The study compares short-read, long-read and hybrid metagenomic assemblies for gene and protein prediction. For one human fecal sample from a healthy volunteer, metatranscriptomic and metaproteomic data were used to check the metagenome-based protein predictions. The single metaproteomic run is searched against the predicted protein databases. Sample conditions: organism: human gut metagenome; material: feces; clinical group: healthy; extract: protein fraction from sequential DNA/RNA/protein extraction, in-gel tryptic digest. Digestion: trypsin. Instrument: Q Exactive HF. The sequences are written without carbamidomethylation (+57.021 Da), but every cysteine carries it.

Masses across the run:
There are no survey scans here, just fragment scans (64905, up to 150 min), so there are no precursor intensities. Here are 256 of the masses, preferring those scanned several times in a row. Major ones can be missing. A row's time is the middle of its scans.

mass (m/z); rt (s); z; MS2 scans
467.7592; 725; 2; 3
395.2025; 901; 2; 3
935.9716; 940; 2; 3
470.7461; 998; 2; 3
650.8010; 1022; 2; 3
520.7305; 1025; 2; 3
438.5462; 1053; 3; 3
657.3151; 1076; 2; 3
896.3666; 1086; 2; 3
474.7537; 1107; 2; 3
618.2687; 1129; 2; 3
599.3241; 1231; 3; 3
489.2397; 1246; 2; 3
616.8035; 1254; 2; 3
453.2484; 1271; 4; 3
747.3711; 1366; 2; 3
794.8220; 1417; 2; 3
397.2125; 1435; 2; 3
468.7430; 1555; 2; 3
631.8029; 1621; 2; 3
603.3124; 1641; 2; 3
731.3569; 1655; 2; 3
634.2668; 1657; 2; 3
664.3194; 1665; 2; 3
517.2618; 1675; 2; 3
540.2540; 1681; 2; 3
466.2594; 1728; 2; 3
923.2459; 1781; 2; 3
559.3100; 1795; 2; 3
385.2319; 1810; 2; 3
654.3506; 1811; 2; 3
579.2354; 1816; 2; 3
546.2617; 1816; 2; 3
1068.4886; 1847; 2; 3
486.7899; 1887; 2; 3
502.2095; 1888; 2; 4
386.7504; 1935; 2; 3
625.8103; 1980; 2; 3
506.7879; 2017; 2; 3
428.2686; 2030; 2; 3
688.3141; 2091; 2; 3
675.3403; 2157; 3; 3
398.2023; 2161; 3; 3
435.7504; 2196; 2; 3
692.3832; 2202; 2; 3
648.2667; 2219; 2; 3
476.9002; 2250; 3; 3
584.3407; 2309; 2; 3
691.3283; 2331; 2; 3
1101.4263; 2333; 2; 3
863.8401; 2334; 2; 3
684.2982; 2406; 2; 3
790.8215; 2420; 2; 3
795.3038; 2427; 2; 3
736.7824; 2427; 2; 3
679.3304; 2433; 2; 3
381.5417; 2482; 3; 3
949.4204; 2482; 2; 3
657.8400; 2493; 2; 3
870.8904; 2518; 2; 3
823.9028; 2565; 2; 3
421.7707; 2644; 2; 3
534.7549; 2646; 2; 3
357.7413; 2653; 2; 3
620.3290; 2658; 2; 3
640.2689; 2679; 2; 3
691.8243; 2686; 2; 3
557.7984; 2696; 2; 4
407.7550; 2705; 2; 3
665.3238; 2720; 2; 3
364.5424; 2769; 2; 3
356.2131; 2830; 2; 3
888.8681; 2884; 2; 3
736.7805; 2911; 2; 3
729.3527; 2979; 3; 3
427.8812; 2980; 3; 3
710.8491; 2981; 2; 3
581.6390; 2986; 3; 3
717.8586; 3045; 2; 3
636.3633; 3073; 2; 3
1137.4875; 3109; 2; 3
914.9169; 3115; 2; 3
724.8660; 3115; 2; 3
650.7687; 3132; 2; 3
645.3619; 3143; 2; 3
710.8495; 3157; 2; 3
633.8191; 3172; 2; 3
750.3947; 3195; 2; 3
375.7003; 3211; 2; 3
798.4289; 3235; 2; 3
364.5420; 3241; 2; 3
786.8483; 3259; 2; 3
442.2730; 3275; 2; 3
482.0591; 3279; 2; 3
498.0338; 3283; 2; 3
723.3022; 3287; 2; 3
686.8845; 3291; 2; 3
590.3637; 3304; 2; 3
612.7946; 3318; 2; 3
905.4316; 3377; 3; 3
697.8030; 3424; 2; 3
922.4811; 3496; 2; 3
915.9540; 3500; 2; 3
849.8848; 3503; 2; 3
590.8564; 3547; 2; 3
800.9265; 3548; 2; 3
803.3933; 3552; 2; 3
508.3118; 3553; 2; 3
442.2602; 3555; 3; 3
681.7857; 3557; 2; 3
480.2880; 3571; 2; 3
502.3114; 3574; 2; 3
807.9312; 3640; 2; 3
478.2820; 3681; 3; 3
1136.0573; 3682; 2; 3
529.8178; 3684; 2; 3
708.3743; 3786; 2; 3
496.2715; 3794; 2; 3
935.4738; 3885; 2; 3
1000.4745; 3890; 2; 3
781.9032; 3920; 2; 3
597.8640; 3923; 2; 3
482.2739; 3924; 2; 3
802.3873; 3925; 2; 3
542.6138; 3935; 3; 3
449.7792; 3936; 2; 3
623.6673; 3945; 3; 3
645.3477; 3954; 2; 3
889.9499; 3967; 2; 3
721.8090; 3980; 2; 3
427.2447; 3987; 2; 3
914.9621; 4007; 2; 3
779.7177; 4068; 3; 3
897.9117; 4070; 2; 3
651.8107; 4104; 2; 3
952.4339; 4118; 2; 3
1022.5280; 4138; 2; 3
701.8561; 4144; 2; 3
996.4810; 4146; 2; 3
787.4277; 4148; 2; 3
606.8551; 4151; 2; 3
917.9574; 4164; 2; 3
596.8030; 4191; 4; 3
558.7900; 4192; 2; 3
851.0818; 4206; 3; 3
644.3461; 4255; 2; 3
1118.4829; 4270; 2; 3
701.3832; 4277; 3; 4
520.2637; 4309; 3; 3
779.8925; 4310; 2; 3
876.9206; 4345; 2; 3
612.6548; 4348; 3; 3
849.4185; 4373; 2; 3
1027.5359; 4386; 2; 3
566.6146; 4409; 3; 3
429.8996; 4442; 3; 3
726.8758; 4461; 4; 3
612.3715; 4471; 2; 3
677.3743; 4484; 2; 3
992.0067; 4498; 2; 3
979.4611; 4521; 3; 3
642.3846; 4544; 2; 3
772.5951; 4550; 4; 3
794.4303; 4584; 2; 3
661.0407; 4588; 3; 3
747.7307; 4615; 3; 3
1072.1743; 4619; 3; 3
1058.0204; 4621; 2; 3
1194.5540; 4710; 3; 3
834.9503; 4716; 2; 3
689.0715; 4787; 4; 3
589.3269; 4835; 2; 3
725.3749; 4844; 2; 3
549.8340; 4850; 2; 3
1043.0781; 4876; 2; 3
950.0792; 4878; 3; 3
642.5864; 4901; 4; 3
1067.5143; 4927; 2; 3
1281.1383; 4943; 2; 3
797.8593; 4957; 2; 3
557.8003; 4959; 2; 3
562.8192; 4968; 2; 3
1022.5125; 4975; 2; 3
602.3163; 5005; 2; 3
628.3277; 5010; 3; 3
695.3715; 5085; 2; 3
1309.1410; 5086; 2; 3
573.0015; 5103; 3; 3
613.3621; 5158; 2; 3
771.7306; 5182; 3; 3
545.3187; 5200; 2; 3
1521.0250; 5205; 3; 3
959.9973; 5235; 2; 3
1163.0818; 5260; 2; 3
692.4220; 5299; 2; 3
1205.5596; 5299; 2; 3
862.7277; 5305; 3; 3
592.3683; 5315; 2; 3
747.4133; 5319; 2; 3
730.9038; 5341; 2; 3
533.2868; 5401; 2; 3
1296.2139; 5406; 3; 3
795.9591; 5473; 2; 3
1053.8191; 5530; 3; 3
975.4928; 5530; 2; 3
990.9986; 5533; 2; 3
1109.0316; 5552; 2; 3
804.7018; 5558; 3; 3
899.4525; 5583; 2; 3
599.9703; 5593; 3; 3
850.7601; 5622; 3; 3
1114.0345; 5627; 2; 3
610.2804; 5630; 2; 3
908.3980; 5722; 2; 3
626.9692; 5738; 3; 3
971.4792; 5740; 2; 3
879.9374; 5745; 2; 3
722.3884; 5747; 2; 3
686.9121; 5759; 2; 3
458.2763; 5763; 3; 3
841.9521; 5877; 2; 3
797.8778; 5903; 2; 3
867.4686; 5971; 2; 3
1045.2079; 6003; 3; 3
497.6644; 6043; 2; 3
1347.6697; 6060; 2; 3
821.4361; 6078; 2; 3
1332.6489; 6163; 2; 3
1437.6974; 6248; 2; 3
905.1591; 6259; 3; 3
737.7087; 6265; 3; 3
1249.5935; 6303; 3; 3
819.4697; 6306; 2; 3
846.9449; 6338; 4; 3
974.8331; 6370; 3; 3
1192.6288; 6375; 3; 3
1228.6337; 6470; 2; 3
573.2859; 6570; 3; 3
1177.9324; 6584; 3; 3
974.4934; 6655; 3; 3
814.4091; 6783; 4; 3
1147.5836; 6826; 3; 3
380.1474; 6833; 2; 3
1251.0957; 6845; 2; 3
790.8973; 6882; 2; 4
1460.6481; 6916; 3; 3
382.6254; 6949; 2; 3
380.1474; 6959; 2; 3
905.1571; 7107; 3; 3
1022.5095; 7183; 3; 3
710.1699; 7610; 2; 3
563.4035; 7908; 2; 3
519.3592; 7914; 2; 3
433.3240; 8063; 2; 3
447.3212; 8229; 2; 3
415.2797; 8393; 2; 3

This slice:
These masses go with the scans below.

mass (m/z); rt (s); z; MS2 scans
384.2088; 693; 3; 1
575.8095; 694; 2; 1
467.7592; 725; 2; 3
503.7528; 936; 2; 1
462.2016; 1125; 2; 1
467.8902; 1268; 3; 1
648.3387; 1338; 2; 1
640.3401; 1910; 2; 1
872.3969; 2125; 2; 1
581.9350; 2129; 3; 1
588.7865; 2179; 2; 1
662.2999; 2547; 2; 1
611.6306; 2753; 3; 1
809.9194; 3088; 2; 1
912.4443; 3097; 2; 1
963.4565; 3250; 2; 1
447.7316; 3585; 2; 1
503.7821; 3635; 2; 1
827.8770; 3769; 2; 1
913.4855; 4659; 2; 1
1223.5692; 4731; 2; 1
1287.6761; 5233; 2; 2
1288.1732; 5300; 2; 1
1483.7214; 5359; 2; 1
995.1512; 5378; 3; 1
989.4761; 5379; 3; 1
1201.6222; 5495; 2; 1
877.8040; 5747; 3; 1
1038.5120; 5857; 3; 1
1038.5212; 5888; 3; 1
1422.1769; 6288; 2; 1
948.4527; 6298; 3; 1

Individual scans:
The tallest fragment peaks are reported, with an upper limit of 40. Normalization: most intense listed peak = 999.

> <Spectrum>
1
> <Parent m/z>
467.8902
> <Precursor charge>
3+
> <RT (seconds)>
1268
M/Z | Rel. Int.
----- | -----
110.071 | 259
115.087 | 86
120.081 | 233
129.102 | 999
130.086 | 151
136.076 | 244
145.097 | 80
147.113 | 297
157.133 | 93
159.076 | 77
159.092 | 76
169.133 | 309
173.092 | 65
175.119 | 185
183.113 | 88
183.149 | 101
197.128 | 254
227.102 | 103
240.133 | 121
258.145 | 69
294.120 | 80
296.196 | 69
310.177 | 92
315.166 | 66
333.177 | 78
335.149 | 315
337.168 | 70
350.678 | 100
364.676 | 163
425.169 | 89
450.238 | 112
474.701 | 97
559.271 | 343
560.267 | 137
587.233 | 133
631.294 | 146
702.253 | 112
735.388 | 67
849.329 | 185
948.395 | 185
Candidates, best first:
1. KEPVVFDHDCR 99%
Marked peaks: imm. H at 110.071 | imm. F at 120.081 | y1 at 175.119 | b2-18 at 240.133 | b2 at 258.145 | y4^2 at 294.120 | internal PVV at 296.196 | y2 at 335.149 | y6^2 at 425.169 | y7^2 at 474.701 | y4 at 587.233 | y5 at 702.253 | y6 at 849.329 | y7 at 948.395

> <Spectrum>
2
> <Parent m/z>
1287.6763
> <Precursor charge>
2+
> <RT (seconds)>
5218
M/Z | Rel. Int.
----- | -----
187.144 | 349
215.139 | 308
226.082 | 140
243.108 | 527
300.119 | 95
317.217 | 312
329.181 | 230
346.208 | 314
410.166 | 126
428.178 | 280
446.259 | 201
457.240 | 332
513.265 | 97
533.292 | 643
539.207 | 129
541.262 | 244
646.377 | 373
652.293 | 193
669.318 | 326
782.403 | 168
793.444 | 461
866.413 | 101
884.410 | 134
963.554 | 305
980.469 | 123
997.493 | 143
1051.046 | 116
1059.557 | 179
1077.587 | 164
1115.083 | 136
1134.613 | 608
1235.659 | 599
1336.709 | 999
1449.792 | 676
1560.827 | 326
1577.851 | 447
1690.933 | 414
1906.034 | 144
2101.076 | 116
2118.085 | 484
Candidates, best first:
1. TLNQPDSQLQLTTGNGLFLSEGLK 99%
Marked peaks: a2 at 187.144 | b2 at 215.139 | internal NQ at 243.108 | internal PDS at 300.119 | y3 at 317.217 | b3 at 329.181 | internal QPDS at 428.178 | y4 at 446.259 | b4 at 457.240 | y5 at 533.292 | internal PDSQL at 541.262 | y6 at 646.377 | b6-17 at 652.293 | b6 at 669.318 | y7 at 793.444 | b8 at 884.410 | y9 at 963.554 | b9-17 at 980.469 | b9 at 997.493 | y20-17^2 at 1051.046 | y20^2 at 1059.557 | y10 at 1077.587 | y11 at 1134.613 | y12 at 1235.659 | y13 at 1336.709 | y14 at 1449.792 | y15-17 at 1560.827 | y15 at 1577.851 | y16 at 1690.933 | y18 at 1906.034 | y20-17 at 2101.076 | y20 at 2118.085

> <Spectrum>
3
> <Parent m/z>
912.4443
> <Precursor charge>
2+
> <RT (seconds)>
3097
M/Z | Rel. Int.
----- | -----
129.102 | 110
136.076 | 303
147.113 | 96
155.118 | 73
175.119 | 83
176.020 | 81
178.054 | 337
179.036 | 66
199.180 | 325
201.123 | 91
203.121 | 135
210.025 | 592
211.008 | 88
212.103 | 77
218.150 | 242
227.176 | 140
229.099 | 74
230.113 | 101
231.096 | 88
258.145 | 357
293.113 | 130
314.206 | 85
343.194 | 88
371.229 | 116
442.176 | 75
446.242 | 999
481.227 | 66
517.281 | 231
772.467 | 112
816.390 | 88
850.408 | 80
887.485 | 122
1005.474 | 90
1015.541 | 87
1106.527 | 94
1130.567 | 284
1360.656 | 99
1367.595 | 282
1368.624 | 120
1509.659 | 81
Candidates, best first: no reliable match

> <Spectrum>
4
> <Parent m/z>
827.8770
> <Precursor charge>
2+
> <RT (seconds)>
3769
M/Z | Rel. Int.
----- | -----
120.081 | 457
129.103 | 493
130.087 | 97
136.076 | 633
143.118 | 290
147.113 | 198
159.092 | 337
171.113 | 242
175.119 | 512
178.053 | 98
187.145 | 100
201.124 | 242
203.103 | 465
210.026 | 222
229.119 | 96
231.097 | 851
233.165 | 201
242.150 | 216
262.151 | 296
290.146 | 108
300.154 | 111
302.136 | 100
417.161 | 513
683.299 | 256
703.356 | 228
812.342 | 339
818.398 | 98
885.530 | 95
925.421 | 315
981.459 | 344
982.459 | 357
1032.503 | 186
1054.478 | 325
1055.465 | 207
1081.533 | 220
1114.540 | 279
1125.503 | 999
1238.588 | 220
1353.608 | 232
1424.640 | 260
Candidates, best first:
1. TEADIAELETYEDR 99%
Marked peaks: imm. Y at 136.076 | y1 at 175.119 | internal DI-28 at 201.124 | a2 at 203.103 | internal DI at 229.119 | b2 at 231.097 | y2 at 290.146 | internal ADI at 300.154 | b3 at 302.136 | b4 at 417.161 | y5 at 683.299 | y6 at 812.342 | y7 at 925.421 | y8 at 1054.478 | y9 at 1125.503 | y10 at 1238.588 | y11 at 1353.608 | y12 at 1424.640

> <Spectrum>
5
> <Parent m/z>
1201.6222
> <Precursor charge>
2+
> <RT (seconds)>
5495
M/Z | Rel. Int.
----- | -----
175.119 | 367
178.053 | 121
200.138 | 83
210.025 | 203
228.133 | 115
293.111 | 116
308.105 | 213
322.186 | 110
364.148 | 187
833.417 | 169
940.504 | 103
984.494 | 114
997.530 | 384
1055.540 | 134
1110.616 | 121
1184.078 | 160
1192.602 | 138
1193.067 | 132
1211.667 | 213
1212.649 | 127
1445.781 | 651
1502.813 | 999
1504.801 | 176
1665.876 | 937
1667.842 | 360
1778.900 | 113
Candidates, best first:
1. YEAASTIYGPHTLSAYIQLFR with an M+1 precursor 99%
Marked peaks: y1 at 175.119 | b2 at 293.111 | y2 at 322.186 | b3 at 364.148 | y16^2 at 940.504 | y8 at 997.530 | y9 at 1110.616 | p-17^2 at 1192.602 | y10 at 1211.667 | y12 at 1445.781 | y13 at 1502.813 | y14 at 1665.876

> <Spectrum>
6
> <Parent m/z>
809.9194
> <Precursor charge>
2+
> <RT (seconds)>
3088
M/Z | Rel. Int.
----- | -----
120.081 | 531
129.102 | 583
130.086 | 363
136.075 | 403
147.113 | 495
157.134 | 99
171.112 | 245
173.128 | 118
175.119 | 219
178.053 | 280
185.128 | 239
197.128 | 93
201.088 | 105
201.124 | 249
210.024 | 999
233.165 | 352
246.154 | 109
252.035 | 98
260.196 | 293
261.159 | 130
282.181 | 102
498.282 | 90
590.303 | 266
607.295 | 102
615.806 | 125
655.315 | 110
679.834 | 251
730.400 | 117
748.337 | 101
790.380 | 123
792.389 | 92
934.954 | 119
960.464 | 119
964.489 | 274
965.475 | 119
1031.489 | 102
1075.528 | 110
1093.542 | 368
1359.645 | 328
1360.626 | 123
Candidates, best first:
1. FLAGHESFAAAEGAIK 99%
Marked peaks: imm. F at 120.081 | y1-18 at 129.102 | y1-17 at 130.086 | y1 at 147.113 | internal LA-28 at 157.134 | internal LA at 185.128 | internal AE at 201.088 | a2 at 233.165 | y2 at 260.196 | b2 at 261.159 | b12-18^2 at 607.295 | y12^2 at 615.806 | b6 at 655.315 | y14^2 at 679.834 | y8 at 730.400 | b9 at 960.464 | y10 at 964.489 | b10 at 1031.489 | y11-18 at 1075.528 | y11 at 1093.542 | b14 at 1359.645

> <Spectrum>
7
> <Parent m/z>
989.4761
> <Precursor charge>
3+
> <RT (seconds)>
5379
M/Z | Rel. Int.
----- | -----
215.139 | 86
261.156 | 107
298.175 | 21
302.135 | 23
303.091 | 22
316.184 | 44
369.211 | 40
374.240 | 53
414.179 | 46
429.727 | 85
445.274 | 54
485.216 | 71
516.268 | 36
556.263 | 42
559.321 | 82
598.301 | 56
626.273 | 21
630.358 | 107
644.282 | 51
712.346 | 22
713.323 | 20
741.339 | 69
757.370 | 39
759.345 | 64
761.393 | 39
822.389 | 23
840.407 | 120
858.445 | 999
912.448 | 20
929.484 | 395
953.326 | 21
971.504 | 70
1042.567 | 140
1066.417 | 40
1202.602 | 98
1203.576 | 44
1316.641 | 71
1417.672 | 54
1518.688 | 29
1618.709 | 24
Candidates, best first:
1. TLTAEDQVISAASCTTNCLAPMANALNK with an M+1 precursor 99%
Marked peaks: b2 at 215.139 | y2 at 261.156 | b3-18 at 298.175 | internal TAE at 302.135 | b3 at 316.184 | b4-18 at 369.211 | y3 at 374.240 | internal PMAN at 414.179 | y8^2 at 429.727 | y4 at 445.274 | internal PMANA at 485.216 | b5 at 516.268 | y5 at 559.321 | internal PMANAL at 598.301 | y6 at 630.358 | b7-18 at 741.339 | b7 at 759.345 | y7 at 761.393 | b8-18 at 840.407 | y8 at 858.445 | y9-17 at 912.448 | y9 at 929.484 | b9 at 971.504 | y10 at 1042.567 | y11 at 1202.602 | y12 at 1316.641 | y13 at 1417.672

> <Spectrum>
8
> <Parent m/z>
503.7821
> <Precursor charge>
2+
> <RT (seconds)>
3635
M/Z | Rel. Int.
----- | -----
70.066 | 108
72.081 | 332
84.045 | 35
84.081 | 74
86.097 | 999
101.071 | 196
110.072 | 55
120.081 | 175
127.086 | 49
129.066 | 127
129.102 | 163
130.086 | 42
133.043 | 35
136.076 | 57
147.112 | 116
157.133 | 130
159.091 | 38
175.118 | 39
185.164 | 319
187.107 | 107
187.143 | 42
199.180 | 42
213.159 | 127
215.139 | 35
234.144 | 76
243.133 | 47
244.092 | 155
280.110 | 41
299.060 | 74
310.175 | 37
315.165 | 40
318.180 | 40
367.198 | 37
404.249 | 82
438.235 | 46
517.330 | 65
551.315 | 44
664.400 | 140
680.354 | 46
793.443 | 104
Candidates, best first:
1. GADVFLGLSK 99%
Marked peaks: imm. V at 72.081 | imm. K-17 at 84.081 | imm. L/I at 86.097 | a2 at 101.071 | imm. F at 120.081 | b2 at 129.066 | y1-18 at 129.102 | y1-17 at 130.086 | y1 at 147.112 | y2 at 234.144 | b3 at 244.092 | internal FLG at 318.180 | y4 at 404.249 | y5 at 517.330 | y6 at 664.400

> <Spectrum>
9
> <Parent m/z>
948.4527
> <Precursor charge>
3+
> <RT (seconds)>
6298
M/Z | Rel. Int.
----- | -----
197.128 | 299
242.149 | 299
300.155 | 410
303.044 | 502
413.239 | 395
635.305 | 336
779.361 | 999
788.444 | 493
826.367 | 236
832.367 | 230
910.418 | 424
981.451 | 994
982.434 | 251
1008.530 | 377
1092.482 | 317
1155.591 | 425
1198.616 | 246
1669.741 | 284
Candidates, best first:
1. GIELIASENFVSDQVMQAMGSCLTNK with an M+1 precursor 55%
2. anything else 45%
Marked peaks: b3 at 300.155 | b4 at 413.239 | y7 at 779.361 | y15-18^2 at 826.367 | y8 at 910.418 | y9 at 981.451 | y10-17 at 1092.482 | b11-18 at 1155.591 | y15 at 1669.741

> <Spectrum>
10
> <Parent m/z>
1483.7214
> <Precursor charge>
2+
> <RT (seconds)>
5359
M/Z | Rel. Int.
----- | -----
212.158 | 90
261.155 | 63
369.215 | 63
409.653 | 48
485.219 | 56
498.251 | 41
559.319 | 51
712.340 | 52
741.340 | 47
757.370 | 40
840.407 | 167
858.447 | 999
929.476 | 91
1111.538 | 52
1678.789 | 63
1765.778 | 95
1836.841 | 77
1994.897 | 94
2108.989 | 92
Candidates, best first:
1. TLTAEDQVISAASCTTNCLAPMANALNK with an M+1 precursor 90%
Marked peaks: y2 at 261.155 | b4-18 at 369.215 | internal PMANA at 485.219 | b5-18 at 498.251 | y5 at 559.319 | b7-18 at 741.340 | b8-18 at 840.407 | y8 at 858.447 | y9 at 929.476 | y15 at 1678.789 | y16 at 1765.778 | y17 at 1836.841 | y19 at 1994.897

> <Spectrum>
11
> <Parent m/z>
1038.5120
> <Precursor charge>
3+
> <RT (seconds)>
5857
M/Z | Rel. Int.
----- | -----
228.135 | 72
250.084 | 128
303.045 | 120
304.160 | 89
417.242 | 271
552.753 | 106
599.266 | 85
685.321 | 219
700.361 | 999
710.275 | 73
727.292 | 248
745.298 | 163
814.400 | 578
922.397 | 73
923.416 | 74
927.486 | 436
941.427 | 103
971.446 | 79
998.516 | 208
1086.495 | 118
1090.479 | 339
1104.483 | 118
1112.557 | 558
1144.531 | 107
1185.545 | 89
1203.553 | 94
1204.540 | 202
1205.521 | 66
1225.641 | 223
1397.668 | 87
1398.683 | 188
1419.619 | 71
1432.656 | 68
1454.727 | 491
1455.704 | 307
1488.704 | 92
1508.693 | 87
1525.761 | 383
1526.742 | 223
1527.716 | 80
Candidates, best first:
1. GAGTN(+0.98)GNTAPVYVIDGVAGGDINALNPADIER with an M+1 precursor 70%
2. GAGTNGN(+0.98)TAPVYVIDGVAGGDINALNPADIER with an M+1 precursor 20%
Marked peaks, taking the likeliest candidate: internal IN at 228.135 | y2 at 304.160 | y3 at 417.242 | y6 at 700.361 | b9-18 at 727.292 | b9 at 745.298 | y7 at 814.400 | b11-18 at 923.416 | y8 at 927.486 | b11 at 941.427 | y9 at 998.516 | b12-18 at 1086.495 | b12 at 1104.483 | y10 at 1112.557 | b13-18 at 1185.545 | b13 at 1203.553 | y11 at 1225.641 | y13 at 1397.668 | y13 M+1 at 1398.683 | y14 at 1454.727 | y29-17^2 at 1455.704 | b16 at 1488.704 | y15 at 1525.761

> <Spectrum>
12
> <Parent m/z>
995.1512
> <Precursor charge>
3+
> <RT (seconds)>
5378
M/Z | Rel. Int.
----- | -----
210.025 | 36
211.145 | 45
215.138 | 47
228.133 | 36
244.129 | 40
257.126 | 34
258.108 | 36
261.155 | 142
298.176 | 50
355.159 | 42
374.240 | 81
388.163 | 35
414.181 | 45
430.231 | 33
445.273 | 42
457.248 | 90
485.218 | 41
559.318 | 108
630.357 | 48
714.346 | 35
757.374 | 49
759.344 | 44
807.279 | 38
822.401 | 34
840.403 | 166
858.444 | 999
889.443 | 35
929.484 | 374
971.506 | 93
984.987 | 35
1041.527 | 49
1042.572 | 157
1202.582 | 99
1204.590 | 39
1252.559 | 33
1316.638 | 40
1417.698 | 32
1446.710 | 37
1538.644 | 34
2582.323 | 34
Candidates, best first:
1. TLTAEDQVISAASCTTNCLAPM(+15.99)ANALNK with an M+2 precursor 80%
2. TLTAEDQVISAASCTTN(+0.98)CLAPM(+15.99)ANALNK with an M+1 precursor 5%
3. anything else 15%
The 1 Da shift has two readings: isotope or deamidation.
Marked peaks, taking the likeliest candidate: b2 at 215.138 | y2-17 at 244.129 | internal ANA at 257.126 | y2 at 261.155 | b3-18 at 298.176 | y3 at 374.240 | internal NCL at 388.163 | y4 at 445.273 | y5 at 559.318 | y6 at 630.357 | b7 at 759.344 | b8-18 at 840.403 | b9 at 971.506

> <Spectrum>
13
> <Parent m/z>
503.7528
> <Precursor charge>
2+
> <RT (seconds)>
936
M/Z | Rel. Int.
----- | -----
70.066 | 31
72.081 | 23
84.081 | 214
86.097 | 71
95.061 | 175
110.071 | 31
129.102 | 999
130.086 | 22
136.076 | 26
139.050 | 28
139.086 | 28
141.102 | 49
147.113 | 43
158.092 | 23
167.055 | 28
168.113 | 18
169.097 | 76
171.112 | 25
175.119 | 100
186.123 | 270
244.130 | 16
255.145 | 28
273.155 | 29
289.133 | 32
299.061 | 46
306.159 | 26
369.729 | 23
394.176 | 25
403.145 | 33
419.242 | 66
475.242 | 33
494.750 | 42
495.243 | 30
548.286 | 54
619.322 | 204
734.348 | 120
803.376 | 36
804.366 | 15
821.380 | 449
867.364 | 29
Candidates, best first:
1. GKSDAEIMR 99%
Marked peaks: imm. K-17 at 84.081 | imm. L/I at 86.097 | y1-17 at 158.092 | b2-18 at 168.113 | b2-17 at 169.097 | y1 at 175.119 | b2 at 186.123 | b3-18 at 255.145 | b3 at 273.155 | y2-17 at 289.133 | y2 at 306.159 | internal SDAE at 403.145 | y3 at 419.242 | y8^2 at 475.242 | p-18^2 at 494.750 | p-17^2 at 495.243 | y4 at 548.286 | y5 at 619.322 | y6 at 734.348 | y7-18 at 803.376 | y7 at 821.380

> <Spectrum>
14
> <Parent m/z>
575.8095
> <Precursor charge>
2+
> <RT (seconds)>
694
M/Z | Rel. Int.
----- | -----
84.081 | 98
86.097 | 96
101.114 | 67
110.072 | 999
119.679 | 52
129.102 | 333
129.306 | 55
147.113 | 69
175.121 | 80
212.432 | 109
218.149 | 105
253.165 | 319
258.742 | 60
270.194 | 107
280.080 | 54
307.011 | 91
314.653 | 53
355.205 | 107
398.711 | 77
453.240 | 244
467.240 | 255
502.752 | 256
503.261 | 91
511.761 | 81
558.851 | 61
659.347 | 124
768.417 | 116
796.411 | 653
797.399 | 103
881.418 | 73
Candidates, best first:
1. IRPYEHHAK 98%
Marked peaks: imm. K-17 at 84.081 | imm. L/I at 86.097 | imm. H at 110.072 | y1-18 at 129.102 | y1 at 147.113 | y2 at 218.149 | b2-17 at 253.165 | b2 at 270.194 | y3 at 355.205 | b6^2 at 398.711 | b7^2 at 467.240 | b8^2 at 502.752 | b5 at 659.347 | a6 at 768.417 | b6 at 796.411 | y7 at 881.418

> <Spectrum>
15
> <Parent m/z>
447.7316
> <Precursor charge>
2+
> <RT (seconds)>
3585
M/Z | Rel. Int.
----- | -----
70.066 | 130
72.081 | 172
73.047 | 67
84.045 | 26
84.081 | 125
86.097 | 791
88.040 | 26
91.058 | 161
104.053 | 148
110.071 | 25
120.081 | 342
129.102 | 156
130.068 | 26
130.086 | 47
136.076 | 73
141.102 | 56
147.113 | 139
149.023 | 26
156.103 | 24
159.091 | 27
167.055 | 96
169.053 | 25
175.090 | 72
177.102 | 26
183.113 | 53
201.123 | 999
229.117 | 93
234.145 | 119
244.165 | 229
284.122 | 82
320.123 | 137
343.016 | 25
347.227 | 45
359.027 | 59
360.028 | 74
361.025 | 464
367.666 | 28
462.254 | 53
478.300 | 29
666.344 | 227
Candidates, best first:
1. DLGFDLSK 98%
Marked peaks: imm. K-17 at 84.081 | imm. L/I at 86.097 | a1 at 88.040 | imm. F at 120.081 | y1-18 at 129.102 | y1-17 at 130.086 | y1 at 147.113 | a2 at 201.123 | b2 at 229.117 | y2 at 234.145 | internal GFD at 320.123 | y3 at 347.227 | y4 at 462.254 | y6 at 666.344

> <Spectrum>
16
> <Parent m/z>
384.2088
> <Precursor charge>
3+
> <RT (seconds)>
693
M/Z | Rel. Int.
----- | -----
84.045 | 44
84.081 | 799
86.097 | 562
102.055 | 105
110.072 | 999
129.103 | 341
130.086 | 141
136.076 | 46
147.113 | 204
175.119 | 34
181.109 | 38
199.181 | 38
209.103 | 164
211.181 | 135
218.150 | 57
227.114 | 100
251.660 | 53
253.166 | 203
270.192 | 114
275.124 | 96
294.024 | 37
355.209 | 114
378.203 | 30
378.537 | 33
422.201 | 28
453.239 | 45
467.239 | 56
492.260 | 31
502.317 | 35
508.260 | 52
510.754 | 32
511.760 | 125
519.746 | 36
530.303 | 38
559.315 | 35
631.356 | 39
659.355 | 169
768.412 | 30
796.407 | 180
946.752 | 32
Same neutral mass as scan 14, in a different charge state and at about the same time. The peaks in common include that scan's b2, b5, b6, b7^2, y1, y2 and y3.
Candidates, best first:
1. IRPYEHHAK 99%
Marked peaks: imm. E-18 at 84.045 | imm. K-17 at 84.081 | imm. L/I at 86.097 | imm. E at 102.055 | imm. H at 110.072 | y1-18 at 129.103 | y1-17 at 130.086 | imm. Y at 136.076 | y1 at 147.113 | b3-18^2 at 175.119 | internal HA-28 at 181.109 | internal HA at 209.103 | y2 at 218.150 | b2-17 at 253.166 | b2 at 270.192 | internal HH at 275.124 | y3 at 355.209 | p-18^3 at 378.203 | p-17^3 at 378.537 | b7^2 at 467.239 | y4 at 492.260 | y8-17^2 at 510.754 | b4 at 530.303 | a5 at 631.356 | b5 at 659.355 | a6 at 768.412 | b6 at 796.407

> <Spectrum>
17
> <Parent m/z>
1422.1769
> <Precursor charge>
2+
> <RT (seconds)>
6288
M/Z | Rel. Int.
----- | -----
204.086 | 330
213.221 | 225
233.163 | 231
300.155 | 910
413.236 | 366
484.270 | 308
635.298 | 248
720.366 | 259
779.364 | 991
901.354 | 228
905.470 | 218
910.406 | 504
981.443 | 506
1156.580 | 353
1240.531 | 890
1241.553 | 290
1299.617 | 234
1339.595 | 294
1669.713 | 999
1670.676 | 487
Candidates, best first:
1. GIELIASENFVSDQVMQAMGSCLTNK with an M+1 precursor 85%
2. anything else 15%
Marked peaks: b3 at 300.155 | b4 at 413.236 | y7 at 779.364 | y8 at 910.406 | y9 at 981.443 | b11-17 at 1156.580 | y11 at 1240.531 | y12 at 1339.595 | y15 at 1669.713

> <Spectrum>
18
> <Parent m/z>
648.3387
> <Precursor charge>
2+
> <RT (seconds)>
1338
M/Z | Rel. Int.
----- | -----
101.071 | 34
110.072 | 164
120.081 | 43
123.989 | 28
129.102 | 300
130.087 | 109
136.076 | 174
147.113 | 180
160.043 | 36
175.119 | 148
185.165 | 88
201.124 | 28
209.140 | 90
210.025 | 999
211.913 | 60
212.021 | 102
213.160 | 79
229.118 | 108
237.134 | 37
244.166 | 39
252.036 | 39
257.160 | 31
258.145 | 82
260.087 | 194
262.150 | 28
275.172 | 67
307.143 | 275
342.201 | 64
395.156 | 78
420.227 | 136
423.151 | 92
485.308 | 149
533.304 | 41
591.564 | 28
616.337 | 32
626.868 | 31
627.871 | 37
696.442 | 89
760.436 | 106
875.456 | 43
Candidates, best first:
1. SGDYIM(+15.99)KPIQK 99%
Marked peaks: imm. Q at 101.071 | y1-18 at 129.102 | y1-17 at 130.087 | imm. Y at 136.076 | y1 at 147.113 | y2-18 at 257.160 | y2-17 at 258.145 | b3 at 260.087 | y2 at 275.172 | a4 at 395.156 | b4 at 423.151 | y4 at 485.308 | p-64^2 at 616.337 | y6-64 at 696.442 | y6 at 760.436

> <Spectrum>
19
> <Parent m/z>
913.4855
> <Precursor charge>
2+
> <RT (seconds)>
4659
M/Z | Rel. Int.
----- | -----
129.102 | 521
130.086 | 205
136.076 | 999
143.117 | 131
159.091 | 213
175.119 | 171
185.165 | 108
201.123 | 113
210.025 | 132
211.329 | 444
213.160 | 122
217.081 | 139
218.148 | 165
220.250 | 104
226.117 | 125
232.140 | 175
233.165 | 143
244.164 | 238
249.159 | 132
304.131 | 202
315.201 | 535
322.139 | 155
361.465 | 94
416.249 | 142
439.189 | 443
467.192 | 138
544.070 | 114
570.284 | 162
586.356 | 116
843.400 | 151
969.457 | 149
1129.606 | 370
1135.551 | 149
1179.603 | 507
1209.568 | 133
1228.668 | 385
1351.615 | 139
Candidates, best first: no reliable match

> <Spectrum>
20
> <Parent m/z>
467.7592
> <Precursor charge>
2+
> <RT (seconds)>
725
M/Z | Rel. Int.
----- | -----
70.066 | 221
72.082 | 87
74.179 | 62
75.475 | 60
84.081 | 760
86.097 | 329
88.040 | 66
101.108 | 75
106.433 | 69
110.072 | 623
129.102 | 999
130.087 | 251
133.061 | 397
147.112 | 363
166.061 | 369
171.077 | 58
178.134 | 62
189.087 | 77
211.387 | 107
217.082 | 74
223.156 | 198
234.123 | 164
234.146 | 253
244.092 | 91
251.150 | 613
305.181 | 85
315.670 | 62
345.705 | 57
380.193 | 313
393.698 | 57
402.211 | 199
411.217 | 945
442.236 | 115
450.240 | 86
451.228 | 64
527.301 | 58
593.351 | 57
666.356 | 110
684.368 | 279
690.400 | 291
Candidates, best first:
1. LHELHASK 99%
Marked peaks: imm. K-17 at 84.081 | imm. L/I at 86.097 | imm. K at 101.108 | imm. H at 110.072 | y1-18 at 129.102 | y1-17 at 130.087 | y1 at 147.112 | a2 at 223.156 | y2 at 234.146 | b2 at 251.150 | y3 at 305.181 | b5^2 at 315.670 | b3 at 380.193 | y7-18^2 at 402.211 | y7^2 at 411.217 | y4 at 442.236 | internal ELHA at 451.228 | y6-18 at 666.356 | y6 at 684.368

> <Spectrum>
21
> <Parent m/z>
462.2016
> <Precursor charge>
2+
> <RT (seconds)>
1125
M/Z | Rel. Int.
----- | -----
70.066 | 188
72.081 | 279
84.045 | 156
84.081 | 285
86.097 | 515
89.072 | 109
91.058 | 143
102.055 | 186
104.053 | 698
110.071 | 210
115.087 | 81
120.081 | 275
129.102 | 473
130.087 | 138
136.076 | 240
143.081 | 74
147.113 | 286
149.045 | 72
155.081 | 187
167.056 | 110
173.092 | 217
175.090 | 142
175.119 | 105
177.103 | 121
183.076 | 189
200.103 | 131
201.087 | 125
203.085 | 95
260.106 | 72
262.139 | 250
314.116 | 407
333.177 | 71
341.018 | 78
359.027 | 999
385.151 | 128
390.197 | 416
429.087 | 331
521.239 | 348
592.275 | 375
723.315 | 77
Candidates, best first:
1. EAMAMGADK 99%
Marked peaks: imm. E-18 at 84.045 | imm. K-17 at 84.081 | a1 at 102.055 | imm. M at 104.053 | y1-18 at 129.102 | y1-17 at 130.087 | y1 at 147.113 | a2 at 173.092 | internal AM-28 at 175.090 | b2-18 at 183.076 | b2 at 201.087 | internal AM at 203.085 | internal AMG at 260.106 | y2 at 262.139 | b3-18 at 314.116 | y3 at 333.177 | b4-18 at 385.151 | y4 at 390.197 | y5 at 521.239 | y6 at 592.275 | y7 at 723.315

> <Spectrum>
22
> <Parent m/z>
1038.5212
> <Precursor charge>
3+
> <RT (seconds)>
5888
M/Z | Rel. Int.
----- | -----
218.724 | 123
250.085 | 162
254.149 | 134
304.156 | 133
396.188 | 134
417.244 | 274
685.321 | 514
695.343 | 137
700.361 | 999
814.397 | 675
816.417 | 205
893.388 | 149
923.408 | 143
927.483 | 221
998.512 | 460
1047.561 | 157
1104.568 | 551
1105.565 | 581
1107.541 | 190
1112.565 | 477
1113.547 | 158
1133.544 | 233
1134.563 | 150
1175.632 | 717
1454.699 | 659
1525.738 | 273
Candidates, best first:
1. GAGTNGNTAPVYVIDGVAGGDINALNPADIER with an M+2 precursor 70%
2. GAGTN(+0.98)GNTAPVYVIDGVAGGDINALNPADIER with an M+1 precursor 15%
3. anything else 15%
The 1 Da shift has two readings: isotope or deamidation.
Marked peaks, taking the likeliest candidate: y2 at 304.156 | y3 at 417.244 | y6 at 700.361 | y7 at 814.397 | b11-17 at 923.408 | y8 at 927.483 | y9 at 998.512 | y10 at 1112.565 | y14 at 1454.699 | y15 at 1525.738

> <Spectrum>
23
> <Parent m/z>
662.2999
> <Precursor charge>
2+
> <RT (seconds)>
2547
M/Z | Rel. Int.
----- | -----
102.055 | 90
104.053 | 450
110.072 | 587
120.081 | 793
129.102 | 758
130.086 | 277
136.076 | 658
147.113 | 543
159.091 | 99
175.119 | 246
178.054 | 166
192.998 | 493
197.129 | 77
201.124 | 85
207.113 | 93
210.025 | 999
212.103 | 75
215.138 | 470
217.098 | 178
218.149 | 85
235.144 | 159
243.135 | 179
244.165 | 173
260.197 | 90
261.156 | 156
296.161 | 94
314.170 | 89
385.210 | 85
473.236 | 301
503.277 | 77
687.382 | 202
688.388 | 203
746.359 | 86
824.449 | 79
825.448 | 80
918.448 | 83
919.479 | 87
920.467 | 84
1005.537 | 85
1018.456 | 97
Candidates, best first:
1. FSATGNWSPDNK 90%
Marked peaks: imm. F at 120.081 | y1-18 at 129.102 | y1-17 at 130.086 | y1 at 147.113 | imm. W at 159.091 | a2 at 207.113 | b2-18 at 217.098 | y2 at 261.156 | y4 at 473.236 | y9 at 1018.456
Likely interfering peptide: EIAAIHPNMVVK (2+, m/z 661.37): b2 at 243.135 | b3 at 314.170 | b4 at 385.210 | y6 at 687.382 | y7 at 824.449

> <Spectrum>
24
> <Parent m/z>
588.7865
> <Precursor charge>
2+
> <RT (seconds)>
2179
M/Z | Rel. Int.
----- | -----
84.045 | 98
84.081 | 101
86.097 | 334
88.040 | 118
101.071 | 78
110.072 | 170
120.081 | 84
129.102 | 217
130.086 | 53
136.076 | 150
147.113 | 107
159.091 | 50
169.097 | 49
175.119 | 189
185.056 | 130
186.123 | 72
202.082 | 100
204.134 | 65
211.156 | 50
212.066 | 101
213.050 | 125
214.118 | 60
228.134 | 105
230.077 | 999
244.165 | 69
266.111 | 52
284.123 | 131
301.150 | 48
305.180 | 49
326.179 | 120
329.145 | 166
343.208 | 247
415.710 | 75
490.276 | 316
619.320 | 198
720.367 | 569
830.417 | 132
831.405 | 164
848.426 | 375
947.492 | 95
Candidates, best first:
1. DNVQTEFPAR 99%
Marked peaks: imm. E-18 at 84.045 | a1 at 88.040 | imm. Q at 101.071 | imm. F at 120.081 | internal PA at 169.097 | y1 at 175.119 | internal NV-28 at 186.123 | a2 at 202.082 | b2-18 at 212.066 | b2-17 at 213.050 | internal NV at 214.118 | internal VQ at 228.134 | b2 at 230.077 | a3 at 301.150 | y3-17 at 326.179 | b3 at 329.145 | y3 at 343.208 | y7-18^2 at 415.710 | y4 at 490.276 | y5 at 619.320 | y6 at 720.367 | y7-18 at 830.417 | y7-17 at 831.405 | y7 at 848.426 | y8 at 947.492

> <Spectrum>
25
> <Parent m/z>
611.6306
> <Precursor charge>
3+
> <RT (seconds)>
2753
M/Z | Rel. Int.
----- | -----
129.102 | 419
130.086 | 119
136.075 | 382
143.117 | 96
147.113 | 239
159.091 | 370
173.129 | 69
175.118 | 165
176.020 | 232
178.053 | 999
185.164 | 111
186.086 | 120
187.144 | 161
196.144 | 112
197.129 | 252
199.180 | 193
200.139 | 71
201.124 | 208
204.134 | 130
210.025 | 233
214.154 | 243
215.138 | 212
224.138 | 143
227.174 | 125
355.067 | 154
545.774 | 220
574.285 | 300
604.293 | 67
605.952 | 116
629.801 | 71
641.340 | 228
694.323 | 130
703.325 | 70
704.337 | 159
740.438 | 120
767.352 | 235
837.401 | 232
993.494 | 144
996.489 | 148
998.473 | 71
Candidates, best first:
1. QLWEEGPGVCRPGYGK 90%
Marked peaks: y1-18 at 129.102 | y1-17 at 130.086 | imm. Y at 136.075 | y1 at 147.113 | imm. W at 159.091 | y2 at 204.134 | a2 at 214.154 | b2-18 at 224.138 | y10^2 at 545.774 | y11^2 at 574.285 | p-17^3 at 605.952 | y12-18^2 at 629.801 | y13-18^2 at 694.323 | y13^2 at 703.325 | y7 at 837.401 | y9 at 993.494 | b9 at 996.489

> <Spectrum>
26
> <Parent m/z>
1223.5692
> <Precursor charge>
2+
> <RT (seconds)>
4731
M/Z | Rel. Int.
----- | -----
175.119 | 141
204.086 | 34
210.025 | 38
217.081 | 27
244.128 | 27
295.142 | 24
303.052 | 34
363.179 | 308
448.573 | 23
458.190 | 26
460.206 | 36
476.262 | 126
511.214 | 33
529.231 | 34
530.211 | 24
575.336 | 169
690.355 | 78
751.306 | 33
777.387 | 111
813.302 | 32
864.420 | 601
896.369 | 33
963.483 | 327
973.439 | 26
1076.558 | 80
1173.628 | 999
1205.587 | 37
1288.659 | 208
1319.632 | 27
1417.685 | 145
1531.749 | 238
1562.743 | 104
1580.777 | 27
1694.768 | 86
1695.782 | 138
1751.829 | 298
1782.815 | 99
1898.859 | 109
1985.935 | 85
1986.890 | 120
Candidates, best first:
1. AATSESFGYNEDPIVSSDVIGMR with an M+1 precursor 90%
Marked peaks: y1 at 175.119 | internal SE at 217.081 | b3 at 244.128 | y3 at 363.179 | b5 at 460.206 | y4 at 476.262 | b6-18 at 529.231 | y5 at 575.336 | y6 at 690.355 | y7 at 777.387 | y8 at 864.420 | b9-18 at 896.369 | y9 at 963.483 | y10 at 1076.558 | y11 at 1173.628 | y12 at 1288.659 | y13 at 1417.685 | y14 at 1531.749 | y16 at 1751.829 | y17 at 1898.859 | y18 at 1985.935

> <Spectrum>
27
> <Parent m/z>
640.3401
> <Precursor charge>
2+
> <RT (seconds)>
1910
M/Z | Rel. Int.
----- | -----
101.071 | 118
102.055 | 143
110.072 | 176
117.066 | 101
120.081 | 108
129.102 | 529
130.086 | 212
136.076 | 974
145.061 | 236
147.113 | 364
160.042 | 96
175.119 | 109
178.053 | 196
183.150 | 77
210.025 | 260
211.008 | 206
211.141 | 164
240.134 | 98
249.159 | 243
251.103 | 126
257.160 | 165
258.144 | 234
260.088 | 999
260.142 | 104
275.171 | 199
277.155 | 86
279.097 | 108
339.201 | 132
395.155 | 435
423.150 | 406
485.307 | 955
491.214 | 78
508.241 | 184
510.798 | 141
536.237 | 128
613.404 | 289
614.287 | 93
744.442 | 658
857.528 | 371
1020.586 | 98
Relative to scan 18, this peptide measures about 16.00 Da lighter. Shared peaks include that scan's b3, b4, y1, y2 and y4. Moved by the same mass: scan 18's y6 to 744.442.
Candidates, best first:
1. SGDYIMKPIQK 99%
Marked peaks: imm. Q at 101.071 | a2 at 117.066 | y1-18 at 129.102 | y1-17 at 130.086 | imm. Y at 136.076 | b2 at 145.061 | y1 at 147.113 | internal YI-28 at 249.159 | internal DY-28 at 251.103 | y2-18 at 257.160 | y2-17 at 258.144 | b3 at 260.088 | internal MK at 260.142 | y2 at 275.171 | internal YI at 277.155 | internal DY at 279.097 | internal PIQ at 339.201 | a4 at 395.155 | b4 at 423.150 | y4 at 485.307 | a5 at 508.241 | y8^2 at 510.798 | b5 at 536.237 | y5 at 613.404 | y6 at 744.442 | y7 at 857.528 | y8 at 1020.586

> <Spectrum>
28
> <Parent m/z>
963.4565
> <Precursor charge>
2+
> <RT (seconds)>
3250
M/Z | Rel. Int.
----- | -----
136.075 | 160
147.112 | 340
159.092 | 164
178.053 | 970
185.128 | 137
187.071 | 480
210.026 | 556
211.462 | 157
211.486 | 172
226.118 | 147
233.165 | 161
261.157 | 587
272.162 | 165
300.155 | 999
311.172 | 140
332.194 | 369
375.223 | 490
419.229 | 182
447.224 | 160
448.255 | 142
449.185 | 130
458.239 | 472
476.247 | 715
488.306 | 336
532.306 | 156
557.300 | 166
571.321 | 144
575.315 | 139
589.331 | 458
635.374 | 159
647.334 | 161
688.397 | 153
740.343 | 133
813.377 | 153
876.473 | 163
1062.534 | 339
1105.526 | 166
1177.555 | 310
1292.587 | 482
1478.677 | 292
Candidates, best first:
1. GELFWDN(+0.98)GETKDTVANK with an M+1 precursor 90%
Marked peaks: y1 at 147.112 | imm. W at 159.092 | b2 at 187.071 | y2 at 261.157 | a3 at 272.162 | b3 at 300.155 | y3 at 332.194 | a4 at 419.229 | b4 at 447.224 | y5 at 532.306 | y6 at 647.334 | y14^2 at 813.377 | y8 at 876.473 | y10 at 1062.534 | y11 at 1177.555 | y12 at 1292.587 | y13 at 1478.677

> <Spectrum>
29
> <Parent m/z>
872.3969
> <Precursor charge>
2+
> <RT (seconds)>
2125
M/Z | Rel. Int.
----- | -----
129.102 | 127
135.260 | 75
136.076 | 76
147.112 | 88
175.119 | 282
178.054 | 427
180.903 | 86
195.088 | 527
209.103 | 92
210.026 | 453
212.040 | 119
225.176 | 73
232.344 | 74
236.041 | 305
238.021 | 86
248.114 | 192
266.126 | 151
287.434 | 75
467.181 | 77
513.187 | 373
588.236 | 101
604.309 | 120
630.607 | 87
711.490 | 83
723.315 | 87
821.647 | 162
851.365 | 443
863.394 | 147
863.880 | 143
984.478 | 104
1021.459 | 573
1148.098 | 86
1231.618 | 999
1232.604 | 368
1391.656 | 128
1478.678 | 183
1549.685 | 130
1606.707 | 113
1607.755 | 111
Candidates, best first:
1. HGASCPIGLGVSCSADR 99%
Marked peaks: y1 at 175.119 | b2 at 195.088 | b3-18 at 248.114 | b3 at 266.126 | b5 at 513.187 | b7 at 723.315 | y8 at 851.365 | p-18^2 at 863.394 | p-17^2 at 863.880 | y10 at 1021.459 | y12 at 1231.618 | y13 at 1391.656 | y14 at 1478.678 | y15 at 1549.685 | y16 at 1606.707

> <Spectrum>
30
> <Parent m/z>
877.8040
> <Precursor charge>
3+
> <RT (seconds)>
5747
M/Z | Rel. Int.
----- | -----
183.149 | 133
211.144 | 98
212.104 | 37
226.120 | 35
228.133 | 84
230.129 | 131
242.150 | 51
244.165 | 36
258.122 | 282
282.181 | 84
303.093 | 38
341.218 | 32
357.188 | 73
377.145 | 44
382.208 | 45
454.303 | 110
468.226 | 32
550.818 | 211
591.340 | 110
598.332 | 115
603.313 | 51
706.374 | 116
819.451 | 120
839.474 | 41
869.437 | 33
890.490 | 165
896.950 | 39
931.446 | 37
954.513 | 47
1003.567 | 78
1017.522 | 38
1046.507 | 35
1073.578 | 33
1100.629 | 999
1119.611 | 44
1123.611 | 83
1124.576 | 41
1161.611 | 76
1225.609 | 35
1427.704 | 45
Candidates, best first:
1. WAVQLLQSEFDNVPLALDTTNKK with an M+1 precursor 70%
2. WAVQLLQSEFDN(+0.98)VPLALDTTNKK 25%
The 1 Da shift has two readings: isotope or deamidation.
Marked peaks, taking the likeliest candidate: internal PL-28 at 183.149 | internal PL at 211.144 | internal VQ at 228.133 | a2 at 230.129 | internal QL at 242.150 | b2 at 258.122 | internal PLA at 282.181 | internal VQL at 341.218 | b3 at 357.188 | internal FDN at 377.145 | internal VQLL at 454.303 | b4-17 at 468.226 | y10^2 at 550.818 | y5 at 591.340 | b5 at 598.332 | y6 at 706.374 | y7 at 819.451 | b7 at 839.474 | y8 at 890.490 | y9 at 1003.567 | y19^2 at 1073.578 | y10 at 1100.629

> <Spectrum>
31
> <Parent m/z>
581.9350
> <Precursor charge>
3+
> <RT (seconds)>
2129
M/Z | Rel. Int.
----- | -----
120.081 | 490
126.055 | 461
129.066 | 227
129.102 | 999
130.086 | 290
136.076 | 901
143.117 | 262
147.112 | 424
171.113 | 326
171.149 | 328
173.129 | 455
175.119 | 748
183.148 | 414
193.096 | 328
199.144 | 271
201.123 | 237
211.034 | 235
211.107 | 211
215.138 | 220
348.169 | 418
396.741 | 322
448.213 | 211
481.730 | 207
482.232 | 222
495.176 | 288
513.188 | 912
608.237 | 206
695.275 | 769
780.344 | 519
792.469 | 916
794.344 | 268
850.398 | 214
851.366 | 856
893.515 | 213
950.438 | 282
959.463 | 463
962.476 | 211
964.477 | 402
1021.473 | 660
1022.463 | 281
The same neutral mass as scan 29, at another charge and at about the same time. Recurring here: that scan's b5, y1, y8 and y10.
Candidates, best first:
1. HGASCPIGLGVSCSADR 99%
Marked peaks: y1 at 175.119 | y4 at 448.213 | b5-18 at 495.176 | b5 at 513.188 | y5 at 608.237 | y6 at 695.275 | b8 at 780.344 | y7 at 794.344 | y8 at 851.366 | b10 at 950.438 | y10 at 1021.473

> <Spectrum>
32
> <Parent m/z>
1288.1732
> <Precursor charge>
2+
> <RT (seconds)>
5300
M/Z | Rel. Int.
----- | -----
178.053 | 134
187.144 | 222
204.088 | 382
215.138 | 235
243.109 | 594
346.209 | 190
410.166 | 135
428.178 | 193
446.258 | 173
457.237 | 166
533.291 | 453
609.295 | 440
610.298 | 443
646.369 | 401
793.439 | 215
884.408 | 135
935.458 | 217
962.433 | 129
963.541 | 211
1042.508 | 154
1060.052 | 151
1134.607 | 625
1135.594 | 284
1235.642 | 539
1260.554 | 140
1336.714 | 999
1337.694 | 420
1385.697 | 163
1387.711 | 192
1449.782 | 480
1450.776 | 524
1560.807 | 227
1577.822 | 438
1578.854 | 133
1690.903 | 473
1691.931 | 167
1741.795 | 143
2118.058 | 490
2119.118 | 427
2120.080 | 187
Candidates, best first:
1. TLNQPDSQLQLTTGNGLFLSEGLK with an M+1 precursor 80%
2. anything else 20%
Marked peaks: a2 at 187.144 | b2 at 215.138 | internal NQ at 243.109 | y4 at 446.258 | b4 at 457.237 | y5 at 533.291 | y6 at 646.369 | y7 at 793.439 | b8 at 884.408 | y9 at 963.541 | y11 at 1134.607 | y12 at 1235.642 | y13 at 1336.714 | y14 at 1449.782 | y14 M+1 at 1450.776 | y15-17 at 1560.807 | y15 at 1577.822 | y16 at 1690.903 | y20 at 2118.058

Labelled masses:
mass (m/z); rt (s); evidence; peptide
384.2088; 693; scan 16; IRPYEHHAK
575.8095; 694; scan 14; IRPYEHHAK
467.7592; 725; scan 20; LHELHASK
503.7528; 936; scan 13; GKSDAEIMR
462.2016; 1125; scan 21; EAMAMGADK
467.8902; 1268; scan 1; KEPVVFDHDCR
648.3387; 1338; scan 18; SGDYIM(+15.99)KPIQK
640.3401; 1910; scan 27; SGDYIMKPIQK
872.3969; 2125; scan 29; HGASCPIGLGVSCSADR
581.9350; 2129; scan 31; HGASCPIGLGVSCSADR
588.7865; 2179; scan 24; DNVQTEFPAR
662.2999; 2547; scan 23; FSATGNWSPDNK
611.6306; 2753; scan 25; QLWEEGPGVCRPGYGK
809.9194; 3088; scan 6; FLAGHESFAAAEGAIK
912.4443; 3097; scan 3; unlabelled
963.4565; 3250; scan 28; GELFWDN(+0.98)GETKDTVANK with an M+1 precursor
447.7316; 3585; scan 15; DLGFDLSK
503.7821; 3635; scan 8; GADVFLGLSK
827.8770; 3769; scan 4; TEADIAELETYEDR
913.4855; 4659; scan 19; unlabelled
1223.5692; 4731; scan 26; AATSESFGYNEDPIVSSDVIGMR with an M+1 precursor
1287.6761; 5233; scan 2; TLNQPDSQLQLTTGNGLFLSEGLK
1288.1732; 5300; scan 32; TLNQPDSQLQLTTGNGLFLSEGLK with an M+1 precursor (uncertain)
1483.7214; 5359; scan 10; TLTAEDQVISAASCTTNCLAPMANALNK with an M+1 precursor
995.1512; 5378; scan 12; TLTAEDQVISAASCTTNCLAPM(+15.99)ANALNK with an M+2 precursor (uncertain)
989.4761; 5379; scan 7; TLTAEDQVISAASCTTNCLAPMANALNK with an M+1 precursor
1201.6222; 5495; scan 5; YEAASTIYGPHTLSAYIQLFR with an M+1 precursor
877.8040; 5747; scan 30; WAVQLLQSEFDNVPLALDTTNKK with an M+1 precursor (uncertain)
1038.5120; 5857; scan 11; GAGTN(+0.98)GNTAPVYVIDGVAGGDINALNPADIER with an M+1 precursor (uncertain)
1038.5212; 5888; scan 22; GAGTNGNTAPVYVIDGVAGGDINALNPADIER with an M+2 precursor (uncertain)
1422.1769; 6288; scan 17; GIELIASENFVSDQVMQAMGSCLTNK with an M+1 precursor
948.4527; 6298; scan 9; GIELIASENFVSDQVMQAMGSCLTNK with an M+1 precursor (uncertain)